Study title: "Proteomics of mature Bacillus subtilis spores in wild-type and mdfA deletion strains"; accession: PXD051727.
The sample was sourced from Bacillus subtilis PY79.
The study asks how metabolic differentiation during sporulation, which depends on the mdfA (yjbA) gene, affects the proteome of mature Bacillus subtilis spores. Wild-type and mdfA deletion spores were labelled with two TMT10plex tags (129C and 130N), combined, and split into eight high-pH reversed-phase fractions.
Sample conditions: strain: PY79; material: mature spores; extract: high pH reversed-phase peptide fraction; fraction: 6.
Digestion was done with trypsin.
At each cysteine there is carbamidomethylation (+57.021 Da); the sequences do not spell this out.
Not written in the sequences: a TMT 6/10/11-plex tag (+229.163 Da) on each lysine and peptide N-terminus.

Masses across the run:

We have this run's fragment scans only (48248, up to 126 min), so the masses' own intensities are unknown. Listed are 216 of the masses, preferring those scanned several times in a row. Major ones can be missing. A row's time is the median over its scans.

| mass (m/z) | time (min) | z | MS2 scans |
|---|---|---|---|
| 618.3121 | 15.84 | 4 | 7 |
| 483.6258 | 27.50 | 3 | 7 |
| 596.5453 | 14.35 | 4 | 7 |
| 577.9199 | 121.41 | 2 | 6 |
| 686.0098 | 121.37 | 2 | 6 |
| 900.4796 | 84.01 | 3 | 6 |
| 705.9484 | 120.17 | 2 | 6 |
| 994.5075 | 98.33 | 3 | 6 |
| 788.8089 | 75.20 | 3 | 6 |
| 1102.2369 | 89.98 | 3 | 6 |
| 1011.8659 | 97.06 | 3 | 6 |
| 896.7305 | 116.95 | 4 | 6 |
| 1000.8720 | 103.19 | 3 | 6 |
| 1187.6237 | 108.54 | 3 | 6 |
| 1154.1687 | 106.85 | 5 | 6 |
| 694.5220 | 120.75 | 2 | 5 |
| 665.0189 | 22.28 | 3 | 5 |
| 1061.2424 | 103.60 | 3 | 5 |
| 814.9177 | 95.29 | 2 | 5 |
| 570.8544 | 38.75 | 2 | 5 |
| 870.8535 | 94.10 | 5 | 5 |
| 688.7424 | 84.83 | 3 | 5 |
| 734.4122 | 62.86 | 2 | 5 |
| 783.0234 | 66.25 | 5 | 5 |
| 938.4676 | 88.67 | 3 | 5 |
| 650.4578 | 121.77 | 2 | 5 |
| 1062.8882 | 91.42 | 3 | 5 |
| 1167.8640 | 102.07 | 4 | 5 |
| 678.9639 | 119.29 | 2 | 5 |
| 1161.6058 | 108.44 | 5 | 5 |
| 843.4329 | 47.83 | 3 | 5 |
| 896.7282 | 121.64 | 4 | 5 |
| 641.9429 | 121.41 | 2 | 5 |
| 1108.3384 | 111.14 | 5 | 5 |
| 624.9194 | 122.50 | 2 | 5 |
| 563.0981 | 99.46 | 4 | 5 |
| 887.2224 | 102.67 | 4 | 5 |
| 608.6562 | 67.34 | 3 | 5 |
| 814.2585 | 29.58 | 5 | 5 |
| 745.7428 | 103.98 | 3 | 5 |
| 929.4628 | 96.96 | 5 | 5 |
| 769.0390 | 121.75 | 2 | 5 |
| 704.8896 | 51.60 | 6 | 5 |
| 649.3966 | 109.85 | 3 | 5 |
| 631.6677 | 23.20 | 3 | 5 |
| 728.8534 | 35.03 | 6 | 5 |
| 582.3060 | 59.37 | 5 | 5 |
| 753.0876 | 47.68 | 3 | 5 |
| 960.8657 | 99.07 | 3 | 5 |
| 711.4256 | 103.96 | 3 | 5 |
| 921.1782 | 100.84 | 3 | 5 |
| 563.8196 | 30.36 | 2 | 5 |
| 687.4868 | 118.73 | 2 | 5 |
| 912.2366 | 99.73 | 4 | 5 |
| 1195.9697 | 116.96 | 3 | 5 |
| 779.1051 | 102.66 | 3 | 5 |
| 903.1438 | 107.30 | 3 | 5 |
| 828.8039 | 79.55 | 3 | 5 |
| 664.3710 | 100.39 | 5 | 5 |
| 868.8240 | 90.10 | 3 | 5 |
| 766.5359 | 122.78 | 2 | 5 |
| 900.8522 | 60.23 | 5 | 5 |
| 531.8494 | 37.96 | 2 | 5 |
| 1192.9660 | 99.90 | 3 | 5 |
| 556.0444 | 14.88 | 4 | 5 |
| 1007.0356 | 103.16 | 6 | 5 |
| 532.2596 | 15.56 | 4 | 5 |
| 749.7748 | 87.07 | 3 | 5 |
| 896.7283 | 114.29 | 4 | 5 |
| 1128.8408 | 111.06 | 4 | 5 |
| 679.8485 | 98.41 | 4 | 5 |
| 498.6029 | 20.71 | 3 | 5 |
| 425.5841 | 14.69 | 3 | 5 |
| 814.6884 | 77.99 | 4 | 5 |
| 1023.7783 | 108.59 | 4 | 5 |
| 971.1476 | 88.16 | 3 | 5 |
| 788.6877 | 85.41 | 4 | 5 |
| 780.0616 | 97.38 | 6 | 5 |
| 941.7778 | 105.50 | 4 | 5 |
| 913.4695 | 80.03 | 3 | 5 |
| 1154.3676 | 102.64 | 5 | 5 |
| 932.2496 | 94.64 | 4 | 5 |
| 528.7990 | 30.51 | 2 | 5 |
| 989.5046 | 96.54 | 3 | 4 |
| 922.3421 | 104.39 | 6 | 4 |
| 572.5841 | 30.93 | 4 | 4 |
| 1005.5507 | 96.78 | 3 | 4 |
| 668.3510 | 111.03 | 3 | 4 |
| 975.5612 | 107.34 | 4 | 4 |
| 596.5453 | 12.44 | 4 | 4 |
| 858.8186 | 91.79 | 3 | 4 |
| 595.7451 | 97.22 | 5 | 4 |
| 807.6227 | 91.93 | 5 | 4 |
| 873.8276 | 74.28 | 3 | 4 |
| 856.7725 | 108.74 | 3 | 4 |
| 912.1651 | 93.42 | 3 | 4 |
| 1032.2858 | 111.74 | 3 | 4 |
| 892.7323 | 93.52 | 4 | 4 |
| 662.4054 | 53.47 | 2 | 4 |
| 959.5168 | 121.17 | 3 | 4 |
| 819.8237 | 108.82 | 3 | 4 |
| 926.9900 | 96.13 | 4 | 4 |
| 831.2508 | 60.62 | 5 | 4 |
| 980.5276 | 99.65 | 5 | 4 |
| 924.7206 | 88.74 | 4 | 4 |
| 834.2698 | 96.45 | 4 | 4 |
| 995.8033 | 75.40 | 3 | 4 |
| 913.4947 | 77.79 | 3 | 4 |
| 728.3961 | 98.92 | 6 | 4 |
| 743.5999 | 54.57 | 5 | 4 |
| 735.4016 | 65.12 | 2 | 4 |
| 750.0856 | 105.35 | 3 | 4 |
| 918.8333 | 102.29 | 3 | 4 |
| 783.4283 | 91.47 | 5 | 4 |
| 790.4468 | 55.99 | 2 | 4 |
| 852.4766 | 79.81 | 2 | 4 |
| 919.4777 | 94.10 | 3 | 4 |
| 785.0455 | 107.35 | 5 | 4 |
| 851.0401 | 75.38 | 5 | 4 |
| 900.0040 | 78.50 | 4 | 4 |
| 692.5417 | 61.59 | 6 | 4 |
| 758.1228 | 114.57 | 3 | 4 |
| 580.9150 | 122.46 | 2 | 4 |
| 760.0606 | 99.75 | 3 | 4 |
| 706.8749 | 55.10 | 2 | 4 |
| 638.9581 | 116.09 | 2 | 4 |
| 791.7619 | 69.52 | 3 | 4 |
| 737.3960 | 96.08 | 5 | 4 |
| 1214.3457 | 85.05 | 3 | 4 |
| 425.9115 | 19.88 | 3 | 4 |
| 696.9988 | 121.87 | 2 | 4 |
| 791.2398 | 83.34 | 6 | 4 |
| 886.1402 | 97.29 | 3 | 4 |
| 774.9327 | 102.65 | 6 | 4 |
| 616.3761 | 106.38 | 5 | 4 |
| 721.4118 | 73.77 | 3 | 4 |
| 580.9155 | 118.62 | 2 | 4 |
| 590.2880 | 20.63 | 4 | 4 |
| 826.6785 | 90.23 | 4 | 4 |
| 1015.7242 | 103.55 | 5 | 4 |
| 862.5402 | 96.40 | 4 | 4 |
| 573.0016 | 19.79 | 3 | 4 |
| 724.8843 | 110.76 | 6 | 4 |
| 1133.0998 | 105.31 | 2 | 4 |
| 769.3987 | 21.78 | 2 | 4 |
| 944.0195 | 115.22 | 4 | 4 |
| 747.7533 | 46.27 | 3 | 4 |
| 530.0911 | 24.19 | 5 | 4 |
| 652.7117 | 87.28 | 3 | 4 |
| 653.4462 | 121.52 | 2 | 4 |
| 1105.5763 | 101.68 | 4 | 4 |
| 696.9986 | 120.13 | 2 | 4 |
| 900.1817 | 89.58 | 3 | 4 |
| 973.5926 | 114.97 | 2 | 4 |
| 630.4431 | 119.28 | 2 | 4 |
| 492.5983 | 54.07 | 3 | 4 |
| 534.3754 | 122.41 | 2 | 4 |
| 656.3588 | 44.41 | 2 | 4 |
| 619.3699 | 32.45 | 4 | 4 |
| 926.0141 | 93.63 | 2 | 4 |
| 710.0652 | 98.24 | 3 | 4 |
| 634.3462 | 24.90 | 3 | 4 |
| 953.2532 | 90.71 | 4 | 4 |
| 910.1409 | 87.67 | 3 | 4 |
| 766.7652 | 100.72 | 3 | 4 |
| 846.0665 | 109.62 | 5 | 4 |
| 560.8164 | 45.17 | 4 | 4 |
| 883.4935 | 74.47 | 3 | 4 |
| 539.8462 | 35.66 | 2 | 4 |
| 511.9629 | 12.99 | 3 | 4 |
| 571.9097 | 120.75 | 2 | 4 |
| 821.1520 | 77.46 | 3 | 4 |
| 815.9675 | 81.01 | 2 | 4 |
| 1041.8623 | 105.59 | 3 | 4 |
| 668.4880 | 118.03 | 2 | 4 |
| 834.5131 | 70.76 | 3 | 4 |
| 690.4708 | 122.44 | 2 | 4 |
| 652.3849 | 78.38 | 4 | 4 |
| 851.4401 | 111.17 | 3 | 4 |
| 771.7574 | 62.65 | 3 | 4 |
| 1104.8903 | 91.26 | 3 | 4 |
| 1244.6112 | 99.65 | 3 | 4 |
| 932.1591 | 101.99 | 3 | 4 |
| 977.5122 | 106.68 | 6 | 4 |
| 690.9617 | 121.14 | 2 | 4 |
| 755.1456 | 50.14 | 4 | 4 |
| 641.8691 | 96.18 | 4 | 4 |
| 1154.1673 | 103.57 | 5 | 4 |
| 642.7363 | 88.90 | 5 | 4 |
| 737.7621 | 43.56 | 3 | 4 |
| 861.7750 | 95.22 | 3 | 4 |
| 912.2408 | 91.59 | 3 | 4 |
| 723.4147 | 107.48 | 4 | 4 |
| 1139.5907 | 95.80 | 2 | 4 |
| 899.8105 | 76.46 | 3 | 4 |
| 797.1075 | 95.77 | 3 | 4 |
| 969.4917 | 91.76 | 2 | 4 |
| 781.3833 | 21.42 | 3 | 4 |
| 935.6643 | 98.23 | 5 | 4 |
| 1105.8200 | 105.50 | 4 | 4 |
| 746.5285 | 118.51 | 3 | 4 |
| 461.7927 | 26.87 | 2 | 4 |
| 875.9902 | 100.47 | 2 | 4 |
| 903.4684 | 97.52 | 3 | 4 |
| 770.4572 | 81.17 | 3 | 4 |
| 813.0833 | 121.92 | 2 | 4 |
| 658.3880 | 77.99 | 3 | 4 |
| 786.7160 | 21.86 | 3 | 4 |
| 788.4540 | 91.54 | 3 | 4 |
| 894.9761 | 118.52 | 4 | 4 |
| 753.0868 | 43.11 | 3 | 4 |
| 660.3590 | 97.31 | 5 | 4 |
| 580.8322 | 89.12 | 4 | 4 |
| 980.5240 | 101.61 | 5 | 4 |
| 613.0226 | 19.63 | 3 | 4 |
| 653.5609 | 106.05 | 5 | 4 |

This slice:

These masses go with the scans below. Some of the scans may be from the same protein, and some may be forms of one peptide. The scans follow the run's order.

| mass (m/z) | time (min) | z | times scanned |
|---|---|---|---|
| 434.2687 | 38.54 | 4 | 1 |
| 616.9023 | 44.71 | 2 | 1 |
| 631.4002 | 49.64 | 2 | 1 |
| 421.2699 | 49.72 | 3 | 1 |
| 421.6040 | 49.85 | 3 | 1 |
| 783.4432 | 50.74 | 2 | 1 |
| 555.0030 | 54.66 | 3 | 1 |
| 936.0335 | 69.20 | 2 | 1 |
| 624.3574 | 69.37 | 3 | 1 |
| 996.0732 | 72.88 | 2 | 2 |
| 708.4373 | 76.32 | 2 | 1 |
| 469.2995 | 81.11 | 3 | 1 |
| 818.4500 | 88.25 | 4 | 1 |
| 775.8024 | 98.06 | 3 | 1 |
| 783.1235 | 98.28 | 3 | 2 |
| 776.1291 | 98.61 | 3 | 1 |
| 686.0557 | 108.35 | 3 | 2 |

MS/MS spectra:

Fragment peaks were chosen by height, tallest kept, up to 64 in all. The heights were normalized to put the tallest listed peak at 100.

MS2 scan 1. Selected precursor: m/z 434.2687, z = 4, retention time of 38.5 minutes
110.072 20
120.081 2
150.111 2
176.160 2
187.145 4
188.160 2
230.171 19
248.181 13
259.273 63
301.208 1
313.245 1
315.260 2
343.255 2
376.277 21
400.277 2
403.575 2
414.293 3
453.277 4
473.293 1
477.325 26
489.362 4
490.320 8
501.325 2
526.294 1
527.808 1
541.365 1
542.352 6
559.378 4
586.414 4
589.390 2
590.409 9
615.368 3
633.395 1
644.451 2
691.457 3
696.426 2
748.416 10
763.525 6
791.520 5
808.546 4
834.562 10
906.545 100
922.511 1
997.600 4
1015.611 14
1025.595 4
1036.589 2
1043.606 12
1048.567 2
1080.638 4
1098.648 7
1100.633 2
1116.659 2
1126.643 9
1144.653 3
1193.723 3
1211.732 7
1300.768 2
Peptide: KGFDHTLTK, 0.99
Source protein: Imidazole glycerol phosphate synthase subunit HisF (hisF, O34727)
What each peak is:
110.07	immonium H
120.08	immonium F
230.17	whole tag
376.28	y1
477.33	y2
590.41	y3
644.45	b2
691.46	y4
763.53	a3
791.52	b3
906.55	b4
1015.61	a5
1025.60	b5-H2O
1043.61	b5
1116.66	a6
1126.64	b6-H2O
1144.65	b6

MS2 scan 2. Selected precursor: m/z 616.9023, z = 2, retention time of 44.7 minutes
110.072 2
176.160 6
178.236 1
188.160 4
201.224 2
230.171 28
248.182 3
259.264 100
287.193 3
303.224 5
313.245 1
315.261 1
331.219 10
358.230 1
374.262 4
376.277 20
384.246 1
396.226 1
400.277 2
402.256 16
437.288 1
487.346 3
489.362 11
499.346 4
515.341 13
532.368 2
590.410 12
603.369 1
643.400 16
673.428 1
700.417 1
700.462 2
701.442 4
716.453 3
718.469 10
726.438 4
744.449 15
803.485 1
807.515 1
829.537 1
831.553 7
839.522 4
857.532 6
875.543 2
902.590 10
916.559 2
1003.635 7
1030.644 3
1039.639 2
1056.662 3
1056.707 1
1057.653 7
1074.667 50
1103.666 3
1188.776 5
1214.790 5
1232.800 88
Peptide: TALQTIK, 0.99
Source protein: Sodium, potassium, lithium and rubidium/H(+) antiporter (nhaK, O32212)
What each peak is:
230.17	whole tag
303.22	a1
331.22	b1
374.26	a2
376.28	y1
384.25	b2-H2O
402.26	b2
487.35	a3
489.36	y2
515.34	b3
590.41	y3
643.40	b4
700.46	y4-H2O
701.44	y4-NH3
716.45	a5
718.47	y4
726.44	b5-H2O
744.45	b5
829.54	a6
831.55	y5
839.52	b6-H2O
857.53	b6
902.59	y6
1232.80	precursor

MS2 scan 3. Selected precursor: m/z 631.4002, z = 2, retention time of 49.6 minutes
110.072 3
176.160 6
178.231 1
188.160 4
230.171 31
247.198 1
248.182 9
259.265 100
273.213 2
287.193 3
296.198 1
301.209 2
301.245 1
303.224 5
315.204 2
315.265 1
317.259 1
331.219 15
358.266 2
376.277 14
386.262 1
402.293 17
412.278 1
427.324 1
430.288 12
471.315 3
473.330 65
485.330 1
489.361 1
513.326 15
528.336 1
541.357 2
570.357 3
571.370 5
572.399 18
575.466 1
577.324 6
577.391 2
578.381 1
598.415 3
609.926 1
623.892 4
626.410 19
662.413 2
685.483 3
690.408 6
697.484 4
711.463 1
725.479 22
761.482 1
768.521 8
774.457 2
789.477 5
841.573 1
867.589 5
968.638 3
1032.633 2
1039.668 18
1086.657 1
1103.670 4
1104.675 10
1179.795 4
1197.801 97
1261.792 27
Peptide: TVM(ox)IVPK, 0.99
Source protein: Ribosomal RNA small subunit methyltransferase A (rsmA, P37468)
What each peak is:
230.17	whole tag
303.22	a1
331.22	b1
358.27	y1-H2O
376.28	y1
402.29	a2
412.28	b2-H2O
430.29	b2
473.33	y2
513.33	b3-CH4SO
572.40	y3
577.32	b3
626.41	b4-CH4SO
662.41	a4
685.48	y4
690.41	b4
725.48	b5-CH4SO
761.48	a5
768.52	y5-CH4SO
789.48	b5
867.59	y6-CH4SO
1261.79	precursor

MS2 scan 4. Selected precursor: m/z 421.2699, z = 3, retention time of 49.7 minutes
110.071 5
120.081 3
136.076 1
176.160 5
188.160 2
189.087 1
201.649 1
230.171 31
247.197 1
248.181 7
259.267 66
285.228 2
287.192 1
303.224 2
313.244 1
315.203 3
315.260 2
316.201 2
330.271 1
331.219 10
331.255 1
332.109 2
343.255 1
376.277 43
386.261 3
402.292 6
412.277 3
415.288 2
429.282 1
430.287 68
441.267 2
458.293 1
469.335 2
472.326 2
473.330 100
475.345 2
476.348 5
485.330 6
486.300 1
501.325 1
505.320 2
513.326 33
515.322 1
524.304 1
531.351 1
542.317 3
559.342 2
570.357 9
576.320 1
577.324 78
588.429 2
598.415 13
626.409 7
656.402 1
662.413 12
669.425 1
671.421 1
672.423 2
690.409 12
The same neutral mass as scan 3, at another charge and at about the same time. The peaks in common include scan 3's b1, b2, b3, b4, y1 and y2.
Peptide: TVM(ox)IVPK, 0.99
Source protein: Ribosomal RNA small subunit methyltransferase A (rsmA, P37468)
What each peak is:
230.17	whole tag
303.22	a1
331.22	b1
376.28	y1
402.29	a2
412.28	b2-H2O
430.29	b2
473.33	y2
513.33	b3-CH4SO
577.32	b3
626.41	b4-CH4SO
662.41	a4
690.41	b4

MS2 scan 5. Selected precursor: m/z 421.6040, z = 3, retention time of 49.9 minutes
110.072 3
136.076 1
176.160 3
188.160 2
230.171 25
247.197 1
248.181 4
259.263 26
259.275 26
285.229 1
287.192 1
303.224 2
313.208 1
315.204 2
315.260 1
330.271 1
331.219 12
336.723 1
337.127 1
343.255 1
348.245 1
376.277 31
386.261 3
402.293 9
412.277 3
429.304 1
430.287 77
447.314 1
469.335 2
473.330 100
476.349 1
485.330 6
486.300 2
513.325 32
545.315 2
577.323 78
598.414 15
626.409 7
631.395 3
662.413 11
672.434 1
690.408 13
Peptide: TVM(ox)IVPK with an M+1 precursor, 0.99
Source protein: Ribosomal RNA small subunit methyltransferase A (rsmA, P37468)
What each peak is:
230.17	whole tag
303.22	a1
331.22	b1
376.28	y1
402.29	a2
412.28	b2-H2O
430.29	b2
473.33	y2
513.33	b3-CH4SO
577.32	b3
626.41	b4-CH4SO
662.41	a4
690.41	b4

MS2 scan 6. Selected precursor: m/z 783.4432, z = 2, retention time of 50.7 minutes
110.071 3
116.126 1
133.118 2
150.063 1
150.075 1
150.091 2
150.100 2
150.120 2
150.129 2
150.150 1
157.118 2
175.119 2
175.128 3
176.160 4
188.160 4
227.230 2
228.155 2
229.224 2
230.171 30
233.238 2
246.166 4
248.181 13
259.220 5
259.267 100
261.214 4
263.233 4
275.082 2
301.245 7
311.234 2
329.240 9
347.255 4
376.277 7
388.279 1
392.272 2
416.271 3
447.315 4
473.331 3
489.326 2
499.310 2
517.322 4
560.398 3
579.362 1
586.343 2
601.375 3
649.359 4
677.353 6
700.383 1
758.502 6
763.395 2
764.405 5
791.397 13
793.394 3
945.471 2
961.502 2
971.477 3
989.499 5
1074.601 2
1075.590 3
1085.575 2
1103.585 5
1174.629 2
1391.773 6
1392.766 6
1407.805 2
Peptide: unknown

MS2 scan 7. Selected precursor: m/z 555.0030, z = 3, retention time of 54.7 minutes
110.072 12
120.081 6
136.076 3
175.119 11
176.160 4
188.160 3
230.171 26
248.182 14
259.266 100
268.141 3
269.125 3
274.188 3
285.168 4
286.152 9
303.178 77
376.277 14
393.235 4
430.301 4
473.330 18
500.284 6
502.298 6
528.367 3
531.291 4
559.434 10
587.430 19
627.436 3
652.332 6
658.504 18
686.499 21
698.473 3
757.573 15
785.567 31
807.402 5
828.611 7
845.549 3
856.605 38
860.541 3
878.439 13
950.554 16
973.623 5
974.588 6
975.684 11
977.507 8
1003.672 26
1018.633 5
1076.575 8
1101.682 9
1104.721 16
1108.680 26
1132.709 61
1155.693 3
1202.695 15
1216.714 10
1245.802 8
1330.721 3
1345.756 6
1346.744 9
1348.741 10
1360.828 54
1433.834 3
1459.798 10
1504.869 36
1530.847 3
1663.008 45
Peptide: KVVAFEIDQR, 0.99
Source protein: Ribosomal RNA small subunit methyltransferase A (rsmA, P37468)
What each peak is:
120.08	immonium F
175.12	y1
230.17	whole tag
285.17	y2-H2O
286.15	y2-NH3
303.18	y2
531.29	y4
559.43	a1
587.43	b1
658.50	a2
686.50	b2
757.57	a3
785.57	b3
807.40	y6
828.61	a4
856.61	b4
878.44	y7
975.68	a5
977.51	y8
1003.67	b5
1076.58	y9
1104.72	a6
1132.71	b6
1245.80	b7
1360.83	b8
1663.01	precursor

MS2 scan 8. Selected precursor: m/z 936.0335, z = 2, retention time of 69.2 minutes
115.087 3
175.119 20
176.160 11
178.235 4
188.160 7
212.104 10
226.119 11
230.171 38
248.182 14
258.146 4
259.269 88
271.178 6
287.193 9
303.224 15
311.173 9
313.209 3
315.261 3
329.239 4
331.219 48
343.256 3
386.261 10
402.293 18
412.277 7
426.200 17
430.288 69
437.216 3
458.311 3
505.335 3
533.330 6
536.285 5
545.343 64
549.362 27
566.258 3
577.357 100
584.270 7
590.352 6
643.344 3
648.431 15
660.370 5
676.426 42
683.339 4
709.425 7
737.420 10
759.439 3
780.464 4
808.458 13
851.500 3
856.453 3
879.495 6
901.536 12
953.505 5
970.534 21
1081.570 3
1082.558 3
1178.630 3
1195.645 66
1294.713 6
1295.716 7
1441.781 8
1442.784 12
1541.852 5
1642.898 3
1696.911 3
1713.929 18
Peptide: TVFVPQPNVDSAVIR, 0.99
Source protein: Ribosomal RNA small subunit methyltransferase A (rsmA, P37468)
What each peak is:
175.12	y1
212.10	internal PN
226.12	internal PQ
230.17	whole tag
258.15	internal SAV
271.18	y2-NH3
303.22	a1
311.17	internal PNV
331.22	b1
402.29	a2
412.28	b2-H2O
426.20	internal PNVD
430.29	b2
437.22	internal PQPN
458.31	y4
536.29	internal PQPNV
545.34	y5
549.36	a3
577.36	b3
584.27	internal PNVDSA
643.34	y6-NH3
648.43	a4
660.37	y6
676.43	b4
759.44	y7
856.45	y8-NH3
901.54	b6
953.51	y9-NH3
970.53	y9
1081.57	y10-NH3
1178.63	y11-NH3
1195.65	y11
1294.71	y12
1295.72	y12 isotope
1441.78	y13
1442.78	y13 isotope

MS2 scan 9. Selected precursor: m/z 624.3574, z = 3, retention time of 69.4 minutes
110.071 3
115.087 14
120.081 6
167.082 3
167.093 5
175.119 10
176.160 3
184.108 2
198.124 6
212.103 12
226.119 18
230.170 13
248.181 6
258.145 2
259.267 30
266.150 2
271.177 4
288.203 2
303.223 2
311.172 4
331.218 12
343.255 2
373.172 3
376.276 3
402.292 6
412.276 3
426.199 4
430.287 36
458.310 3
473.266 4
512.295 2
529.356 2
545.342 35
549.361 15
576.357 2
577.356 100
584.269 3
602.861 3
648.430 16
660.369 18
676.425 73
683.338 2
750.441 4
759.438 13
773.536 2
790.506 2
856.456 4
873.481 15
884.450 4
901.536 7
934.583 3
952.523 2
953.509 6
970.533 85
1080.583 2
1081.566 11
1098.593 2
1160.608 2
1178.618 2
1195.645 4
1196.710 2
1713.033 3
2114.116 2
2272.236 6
Same neutral mass as scan 8, at another charge and at about the same time. The peaks in common include scan 8's b6, y1, y4, y5, y6, y7, y9 and y11.
Peptide: TVFVPQPNVDSAVIR, 0.99
Source protein: Ribosomal RNA small subunit methyltransferase A (rsmA, P37468)
What each peak is:
120.08	immonium F
175.12	y1
184.11	internal PN-CO
198.12	internal PQ-CO
212.10	internal PN
226.12	internal PQ
230.17	whole tag
258.15	internal SAV
271.18	y2-NH3
288.20	y2
303.22	a1
311.17	internal PNV
331.22	b1
373.17	internal VDSA
402.29	a2
412.28	b2-H2O
426.20	internal PNVD
430.29	b2
458.31	y4
545.34	y5
549.36	a3
577.36	b3
584.27	internal PNVDSA
648.43	a4
660.37	y6
676.43	b4
759.44	y7
856.46	y8-NH3
873.48	y8
901.54	b6
952.52	y9-H2O
953.51	y9-NH3
970.53	y9
1080.58	y10-H2O
1081.57	y10-NH3
1098.59	y10
1178.62	y11-NH3
1195.65	y11

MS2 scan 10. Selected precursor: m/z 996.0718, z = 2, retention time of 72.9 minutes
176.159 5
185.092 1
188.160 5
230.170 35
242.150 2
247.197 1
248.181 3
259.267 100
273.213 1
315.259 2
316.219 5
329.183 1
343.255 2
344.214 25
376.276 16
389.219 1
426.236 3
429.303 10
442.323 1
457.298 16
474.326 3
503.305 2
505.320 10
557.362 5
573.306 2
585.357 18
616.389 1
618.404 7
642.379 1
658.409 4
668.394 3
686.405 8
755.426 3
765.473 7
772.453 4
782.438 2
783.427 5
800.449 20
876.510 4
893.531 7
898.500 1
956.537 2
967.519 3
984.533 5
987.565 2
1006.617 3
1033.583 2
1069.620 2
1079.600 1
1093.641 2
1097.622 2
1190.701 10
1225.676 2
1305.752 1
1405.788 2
Peptide: none found

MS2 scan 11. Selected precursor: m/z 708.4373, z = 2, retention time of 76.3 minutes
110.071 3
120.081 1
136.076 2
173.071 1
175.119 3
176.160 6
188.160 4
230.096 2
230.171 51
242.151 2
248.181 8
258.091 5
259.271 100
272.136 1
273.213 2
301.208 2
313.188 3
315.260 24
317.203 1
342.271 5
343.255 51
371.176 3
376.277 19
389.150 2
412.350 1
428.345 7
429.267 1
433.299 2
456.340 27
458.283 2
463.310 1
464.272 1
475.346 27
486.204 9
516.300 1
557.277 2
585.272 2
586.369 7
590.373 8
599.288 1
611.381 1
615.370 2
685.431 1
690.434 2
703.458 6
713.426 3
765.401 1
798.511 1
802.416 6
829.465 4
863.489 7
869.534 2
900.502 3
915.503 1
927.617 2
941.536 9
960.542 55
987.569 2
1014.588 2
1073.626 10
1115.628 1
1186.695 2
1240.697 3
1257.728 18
Peptide: IIPCLDVK, 0.99
Source protein: Imidazole glycerol phosphate synthase subunit HisF (hisF, O34727)
What each peak is:
230.10	internal PC-CO
230.17	whole tag
258.09	internal PC
315.26	a1
343.26	b1
371.18	internal IPC
376.28	y1
389.15	internal CLD
428.35	a2
456.34	b2
475.35	y2
486.20	internal PCLD
585.27	internal PCLDV
590.37	y3
685.43	a4
703.46	y4
713.43	b4
863.49	y5
941.54	b6
960.54	y6
1073.63	y7
Probably co-isolated: AQSVVDALLNR [z=2] - y1 175.12, b2 429.27, b3 516.30, y5 586.37, b4 615.37, b6 829.47, b7 900.50

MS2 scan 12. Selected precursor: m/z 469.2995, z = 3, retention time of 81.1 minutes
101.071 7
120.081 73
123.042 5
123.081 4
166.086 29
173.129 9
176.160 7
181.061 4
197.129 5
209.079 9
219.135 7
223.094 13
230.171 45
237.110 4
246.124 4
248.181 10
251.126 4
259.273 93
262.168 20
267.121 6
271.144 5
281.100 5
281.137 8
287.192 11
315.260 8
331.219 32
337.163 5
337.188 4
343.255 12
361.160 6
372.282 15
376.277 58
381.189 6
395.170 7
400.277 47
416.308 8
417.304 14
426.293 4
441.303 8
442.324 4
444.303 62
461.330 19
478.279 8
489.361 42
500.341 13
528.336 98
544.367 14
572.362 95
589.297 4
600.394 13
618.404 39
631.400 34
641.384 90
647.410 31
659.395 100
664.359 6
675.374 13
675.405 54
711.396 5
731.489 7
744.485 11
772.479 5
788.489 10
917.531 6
Peptide: GIQFLELK, 0.99
Source protein: Imidazole glycerol phosphate synthase subunit HisF (hisF, O34727)
What each peak is:
101.07	immonium Q
120.08	immonium F
230.17	whole tag
287.19	b1
372.28	a2
376.28	y1
400.28	b2
489.36	y2
500.34	a3
528.34	b3
600.39	y3-H2O
618.40	y3
647.41	a4
675.41	b4
731.49	y4
788.49	b5
917.53	b6

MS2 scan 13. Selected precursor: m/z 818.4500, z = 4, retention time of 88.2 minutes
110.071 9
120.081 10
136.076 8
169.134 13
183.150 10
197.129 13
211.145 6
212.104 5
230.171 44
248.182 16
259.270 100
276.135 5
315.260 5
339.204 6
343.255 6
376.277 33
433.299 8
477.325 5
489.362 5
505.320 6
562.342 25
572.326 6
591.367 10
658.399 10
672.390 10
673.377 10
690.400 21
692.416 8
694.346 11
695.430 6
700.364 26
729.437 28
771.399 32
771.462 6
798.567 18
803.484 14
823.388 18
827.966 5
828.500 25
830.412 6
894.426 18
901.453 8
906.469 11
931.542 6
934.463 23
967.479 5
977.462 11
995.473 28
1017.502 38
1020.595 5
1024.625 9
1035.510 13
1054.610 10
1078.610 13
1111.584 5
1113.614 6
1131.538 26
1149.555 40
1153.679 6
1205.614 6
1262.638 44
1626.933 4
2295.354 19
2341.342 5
Peptide: LVSEAVPVPVIASGGAGN(deam)AQHM(ox)LEAFTK with an M+2 precursor, 0.40; alternatively LVSEAVPVPVIASGGAGNAQHM(ox)LEAFTK with an M+3 precursor, 0.35; alternatively LVSEAVPVPVIASGGAGNAQ(deam)HM(ox)LEAFTK with an M+2 precursor, 0.15
Deamidation and a 13C precursor both add about 1 Da.
Source protein: Imidazole glycerol phosphate synthase subunit HisF (hisF, O34727)
What each peak is, taking the likeliest candidate:
110.07	immonium H
120.08	immonium F
230.17	whole tag
315.26	a1
343.26	b1
376.28	y1
477.33	y2
658.40	b4
695.43	y4
729.44	b5
828.50	b6
1020.60	y7-CH4SO
1024.63	b8

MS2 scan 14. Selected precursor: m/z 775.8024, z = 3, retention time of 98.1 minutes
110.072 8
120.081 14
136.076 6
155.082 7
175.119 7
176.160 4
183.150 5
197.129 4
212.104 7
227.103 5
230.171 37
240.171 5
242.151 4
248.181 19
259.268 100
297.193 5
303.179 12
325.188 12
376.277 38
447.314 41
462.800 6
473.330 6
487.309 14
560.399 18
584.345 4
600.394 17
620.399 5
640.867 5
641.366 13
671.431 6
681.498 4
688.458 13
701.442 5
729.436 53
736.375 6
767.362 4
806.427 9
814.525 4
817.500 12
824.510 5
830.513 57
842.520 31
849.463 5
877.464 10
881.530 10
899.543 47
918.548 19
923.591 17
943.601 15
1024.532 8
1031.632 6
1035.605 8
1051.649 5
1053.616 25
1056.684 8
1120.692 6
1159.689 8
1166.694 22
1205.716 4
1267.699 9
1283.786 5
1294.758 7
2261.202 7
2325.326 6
Peptide: TGVIEIGPGIGALTEQLAK, 0.90
Source protein: Ribosomal RNA small subunit methyltransferase A (rsmA, P37468)
What each peak is:
155.08	internal GP
212.10	internal GPG
230.17	whole tag
242.15	internal QL
325.19	internal IGPG
376.28	y1
447.31	y2
487.31	b3
560.40	y3
600.39	b4
671.43	y4-NH3
688.46	y4
701.44	a5
729.44	b5
814.53	a6
817.50	y5
824.51	b6-H2O
842.52	b6
881.53	b7-H2O
899.54	b7
918.55	y6
1031.63	y7
1035.61	b9-H2O
1053.62	b9
1159.69	y9
1166.69	b10
1205.72	b11-H2O
1294.76	b12

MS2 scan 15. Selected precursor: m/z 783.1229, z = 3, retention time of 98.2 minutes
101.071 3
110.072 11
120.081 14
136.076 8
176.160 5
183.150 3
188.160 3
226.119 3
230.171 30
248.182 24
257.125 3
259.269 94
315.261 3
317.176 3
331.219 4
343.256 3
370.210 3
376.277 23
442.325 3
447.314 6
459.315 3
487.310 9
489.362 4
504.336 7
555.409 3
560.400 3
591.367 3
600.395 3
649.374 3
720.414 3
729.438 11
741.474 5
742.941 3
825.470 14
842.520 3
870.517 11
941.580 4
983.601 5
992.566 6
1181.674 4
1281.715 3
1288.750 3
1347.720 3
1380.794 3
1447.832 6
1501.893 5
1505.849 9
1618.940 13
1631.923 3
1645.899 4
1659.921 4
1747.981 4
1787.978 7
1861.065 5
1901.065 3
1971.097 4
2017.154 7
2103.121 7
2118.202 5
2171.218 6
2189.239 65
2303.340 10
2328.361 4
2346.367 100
Compared with scan 14, the neutral mass is about 21.96 Da heavier. Shared peaks include that scan's b3, b4, b5, b6, y1, y2 and y3. Moved by the same mass: scan 14's y9 to 1181.67.
Peptide: TGVIEIGPGIGALTEQLAK + a sodium ion in place of a proton (+21.982 Da) (site open), 0.90
Source protein: Ribosomal RNA small subunit methyltransferase A (rsmA, P37468)
What each peak is:
101.07	immonium Q
230.17	whole tag
331.22	b1
376.28	y1
447.31	y2
459.32	a3
487.31	b3
560.40	y3
600.40	b4
729.44	b5
842.52	b6
1181.67	y9
1505.85	y13
1618.94	y14
1631.92	a15
1659.92	b15
1747.98	y15
1787.98	b16
1861.07	y16
1901.07	b17
2017.15	y18

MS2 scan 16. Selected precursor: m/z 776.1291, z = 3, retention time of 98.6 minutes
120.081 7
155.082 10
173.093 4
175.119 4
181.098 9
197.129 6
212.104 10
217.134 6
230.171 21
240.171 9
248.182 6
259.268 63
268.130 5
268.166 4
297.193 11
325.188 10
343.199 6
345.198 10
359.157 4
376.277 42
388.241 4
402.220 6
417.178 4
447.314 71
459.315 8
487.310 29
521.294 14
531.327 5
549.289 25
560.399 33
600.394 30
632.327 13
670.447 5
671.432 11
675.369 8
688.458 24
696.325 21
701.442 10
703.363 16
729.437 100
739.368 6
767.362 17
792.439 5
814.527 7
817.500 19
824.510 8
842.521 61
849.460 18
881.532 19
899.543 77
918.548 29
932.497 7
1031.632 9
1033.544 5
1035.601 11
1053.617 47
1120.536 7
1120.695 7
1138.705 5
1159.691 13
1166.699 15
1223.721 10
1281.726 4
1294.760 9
Peptide: TGVIEIGPGIGALTEQLAK with an M+1 precursor, 0.99
Source protein: Ribosomal RNA small subunit methyltransferase A (rsmA, P37468)
What each peak is:
155.08	internal GP
212.10	internal GPG
230.17	whole tag
268.17	internal IGP
325.19	internal IGPG
343.20	internal GALT
359.16	internal TEQ
376.28	y1
388.24	b2
447.31	y2
459.32	a3
487.31	b3
560.40	y3
600.39	b4
670.45	y4-H2O
671.43	y4-NH3
688.46	y4
701.44	a5
729.44	b5
814.53	a6
817.50	y5
824.51	b6-H2O
842.52	b6
881.53	b7-H2O
899.54	b7
918.55	y6
1031.63	y7
1035.60	b9-H2O
1053.62	b9
1138.71	a10
1159.69	y9
1166.70	b10
1223.72	b11
1294.76	b12

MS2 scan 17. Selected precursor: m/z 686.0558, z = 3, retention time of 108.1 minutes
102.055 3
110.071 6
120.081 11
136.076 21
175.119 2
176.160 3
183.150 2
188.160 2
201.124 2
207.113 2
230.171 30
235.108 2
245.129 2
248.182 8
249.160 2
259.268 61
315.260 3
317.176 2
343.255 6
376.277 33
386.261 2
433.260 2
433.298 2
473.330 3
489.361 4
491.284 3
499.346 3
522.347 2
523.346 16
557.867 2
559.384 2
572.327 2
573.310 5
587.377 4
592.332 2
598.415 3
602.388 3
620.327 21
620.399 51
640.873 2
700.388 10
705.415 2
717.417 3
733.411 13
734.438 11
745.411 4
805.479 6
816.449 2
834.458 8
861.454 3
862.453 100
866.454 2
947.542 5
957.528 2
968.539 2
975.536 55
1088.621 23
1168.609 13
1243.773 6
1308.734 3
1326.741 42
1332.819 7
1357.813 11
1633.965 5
Peptide: FNELEILYANPFK, 0.99
Source protein: Sodium, potassium, lithium and rubidium/H(+) antiporter (nhaK, O32212)
What each peak is:
102.06	immonium E
120.08	immonium F
136.08	immonium Y
207.11	internal YA-CO
230.17	whole tag
235.11	internal YA
245.13	internal PF
376.28	y1
491.28	b2
523.35	y2
592.33	a3
602.39	y3-H2O
620.33	b3
620.40	y3
705.42	a4
717.42	y4-NH3
733.41	b4
734.44	y4
805.48	y5
834.46	a5
862.45	b5
947.54	a6
957.53	b6-H2O
968.54	y6
975.54	b6
1088.62	b7

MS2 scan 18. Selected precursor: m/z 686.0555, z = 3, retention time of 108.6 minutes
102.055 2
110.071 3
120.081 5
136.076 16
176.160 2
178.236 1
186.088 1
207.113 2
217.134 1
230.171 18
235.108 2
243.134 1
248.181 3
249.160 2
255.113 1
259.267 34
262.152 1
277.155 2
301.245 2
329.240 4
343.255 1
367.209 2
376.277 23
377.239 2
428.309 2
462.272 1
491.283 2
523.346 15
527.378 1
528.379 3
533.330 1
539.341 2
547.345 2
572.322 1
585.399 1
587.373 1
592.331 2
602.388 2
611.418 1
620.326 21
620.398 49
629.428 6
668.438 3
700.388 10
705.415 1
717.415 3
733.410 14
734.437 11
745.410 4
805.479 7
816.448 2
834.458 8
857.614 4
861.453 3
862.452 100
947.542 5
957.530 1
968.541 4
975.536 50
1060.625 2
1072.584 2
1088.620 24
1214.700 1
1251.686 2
The same precursor as scan 17. The peaks in common include that scan's b6, b7, y1, y2, y3, y4, y5 and y6.
Peptide: FNELEILYANPFK, 0.99
Source protein: Sodium, potassium, lithium and rubidium/H(+) antiporter (nhaK, O32212)
What each peak is:
102.06	immonium E
120.08	immonium F
136.08	immonium Y
186.09	internal AN
207.11	internal YA-CO
230.17	whole tag
235.11	internal YA
243.13	internal EL
249.16	internal LY-CO
277.16	internal LY
376.28	y1
377.24	b1
491.28	b2
523.35	y2
592.33	a3
602.39	y3-H2O
620.33	b3
620.40	y3
705.42	a4
717.42	y4-NH3
733.41	b4
734.44	y4
805.48	y5
834.46	a5
862.45	b5
947.54	a6
957.53	b6-H2O
968.54	y6
975.54	b6
1060.63	a7
1088.62	b7
1251.69	b8

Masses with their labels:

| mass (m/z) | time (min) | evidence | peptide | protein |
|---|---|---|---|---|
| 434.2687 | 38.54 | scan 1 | KGFDHTLTK | hisF |
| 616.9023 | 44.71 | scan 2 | TALQTIK | nhaK |
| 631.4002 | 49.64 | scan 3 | TVM(ox)IVPK | rsmA |
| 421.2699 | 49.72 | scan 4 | TVM(ox)IVPK | rsmA |
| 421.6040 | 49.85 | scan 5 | TVM(ox)IVPK with an M+1 precursor | rsmA |
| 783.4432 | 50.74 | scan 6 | not assigned | - |
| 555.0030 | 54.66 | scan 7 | KVVAFEIDQR | rsmA |
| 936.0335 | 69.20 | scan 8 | TVFVPQPNVDSAVIR | rsmA |
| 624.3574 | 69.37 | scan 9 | TVFVPQPNVDSAVIR | rsmA |
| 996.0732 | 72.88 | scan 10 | not assigned | - |
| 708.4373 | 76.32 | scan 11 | IIPCLDVK | hisF |
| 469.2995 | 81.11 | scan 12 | GIQFLELK | hisF |
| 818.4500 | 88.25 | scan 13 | LVSEAVPVPVIASGGAGN(deam)AQHM(ox)LEAFTK with an M+2 precursor (uncertain) | hisF |
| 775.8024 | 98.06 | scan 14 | TGVIEIGPGIGALTEQLAK | rsmA |
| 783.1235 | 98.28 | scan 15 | TGVIEIGPGIGALTEQLAK + a sodium ion in place of a proton (+21.982 Da) (site open) | rsmA |
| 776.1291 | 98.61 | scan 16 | TGVIEIGPGIGALTEQLAK with an M+1 precursor | rsmA |
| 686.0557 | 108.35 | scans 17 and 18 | FNELEILYANPFK | nhaK |

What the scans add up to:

- Scans 1, 11, 12 and 13: 4 peptides of Imidazole glycerol phosphate synthase subunit HisF (hisF, O34727). These scans cover residues 6-13, 20-27 and 182-218 of its 252 residues.
- Scans 2, 17 and 18: 2 peptides of Sodium, potassium, lithium and rubidium/H(+) antiporter (nhaK, O32212). These scans cover residues 436-442 and 518-530 of its 670 residues.
- Scans 3, 4, 5, 7, 8, 9, 14, 15 and 16: 4 peptides of Ribosomal RNA small subunit methyltransferase A (rsmA, P37468). These scans cover residues 50-68, 72-81 and 186-207 of its 292 residues.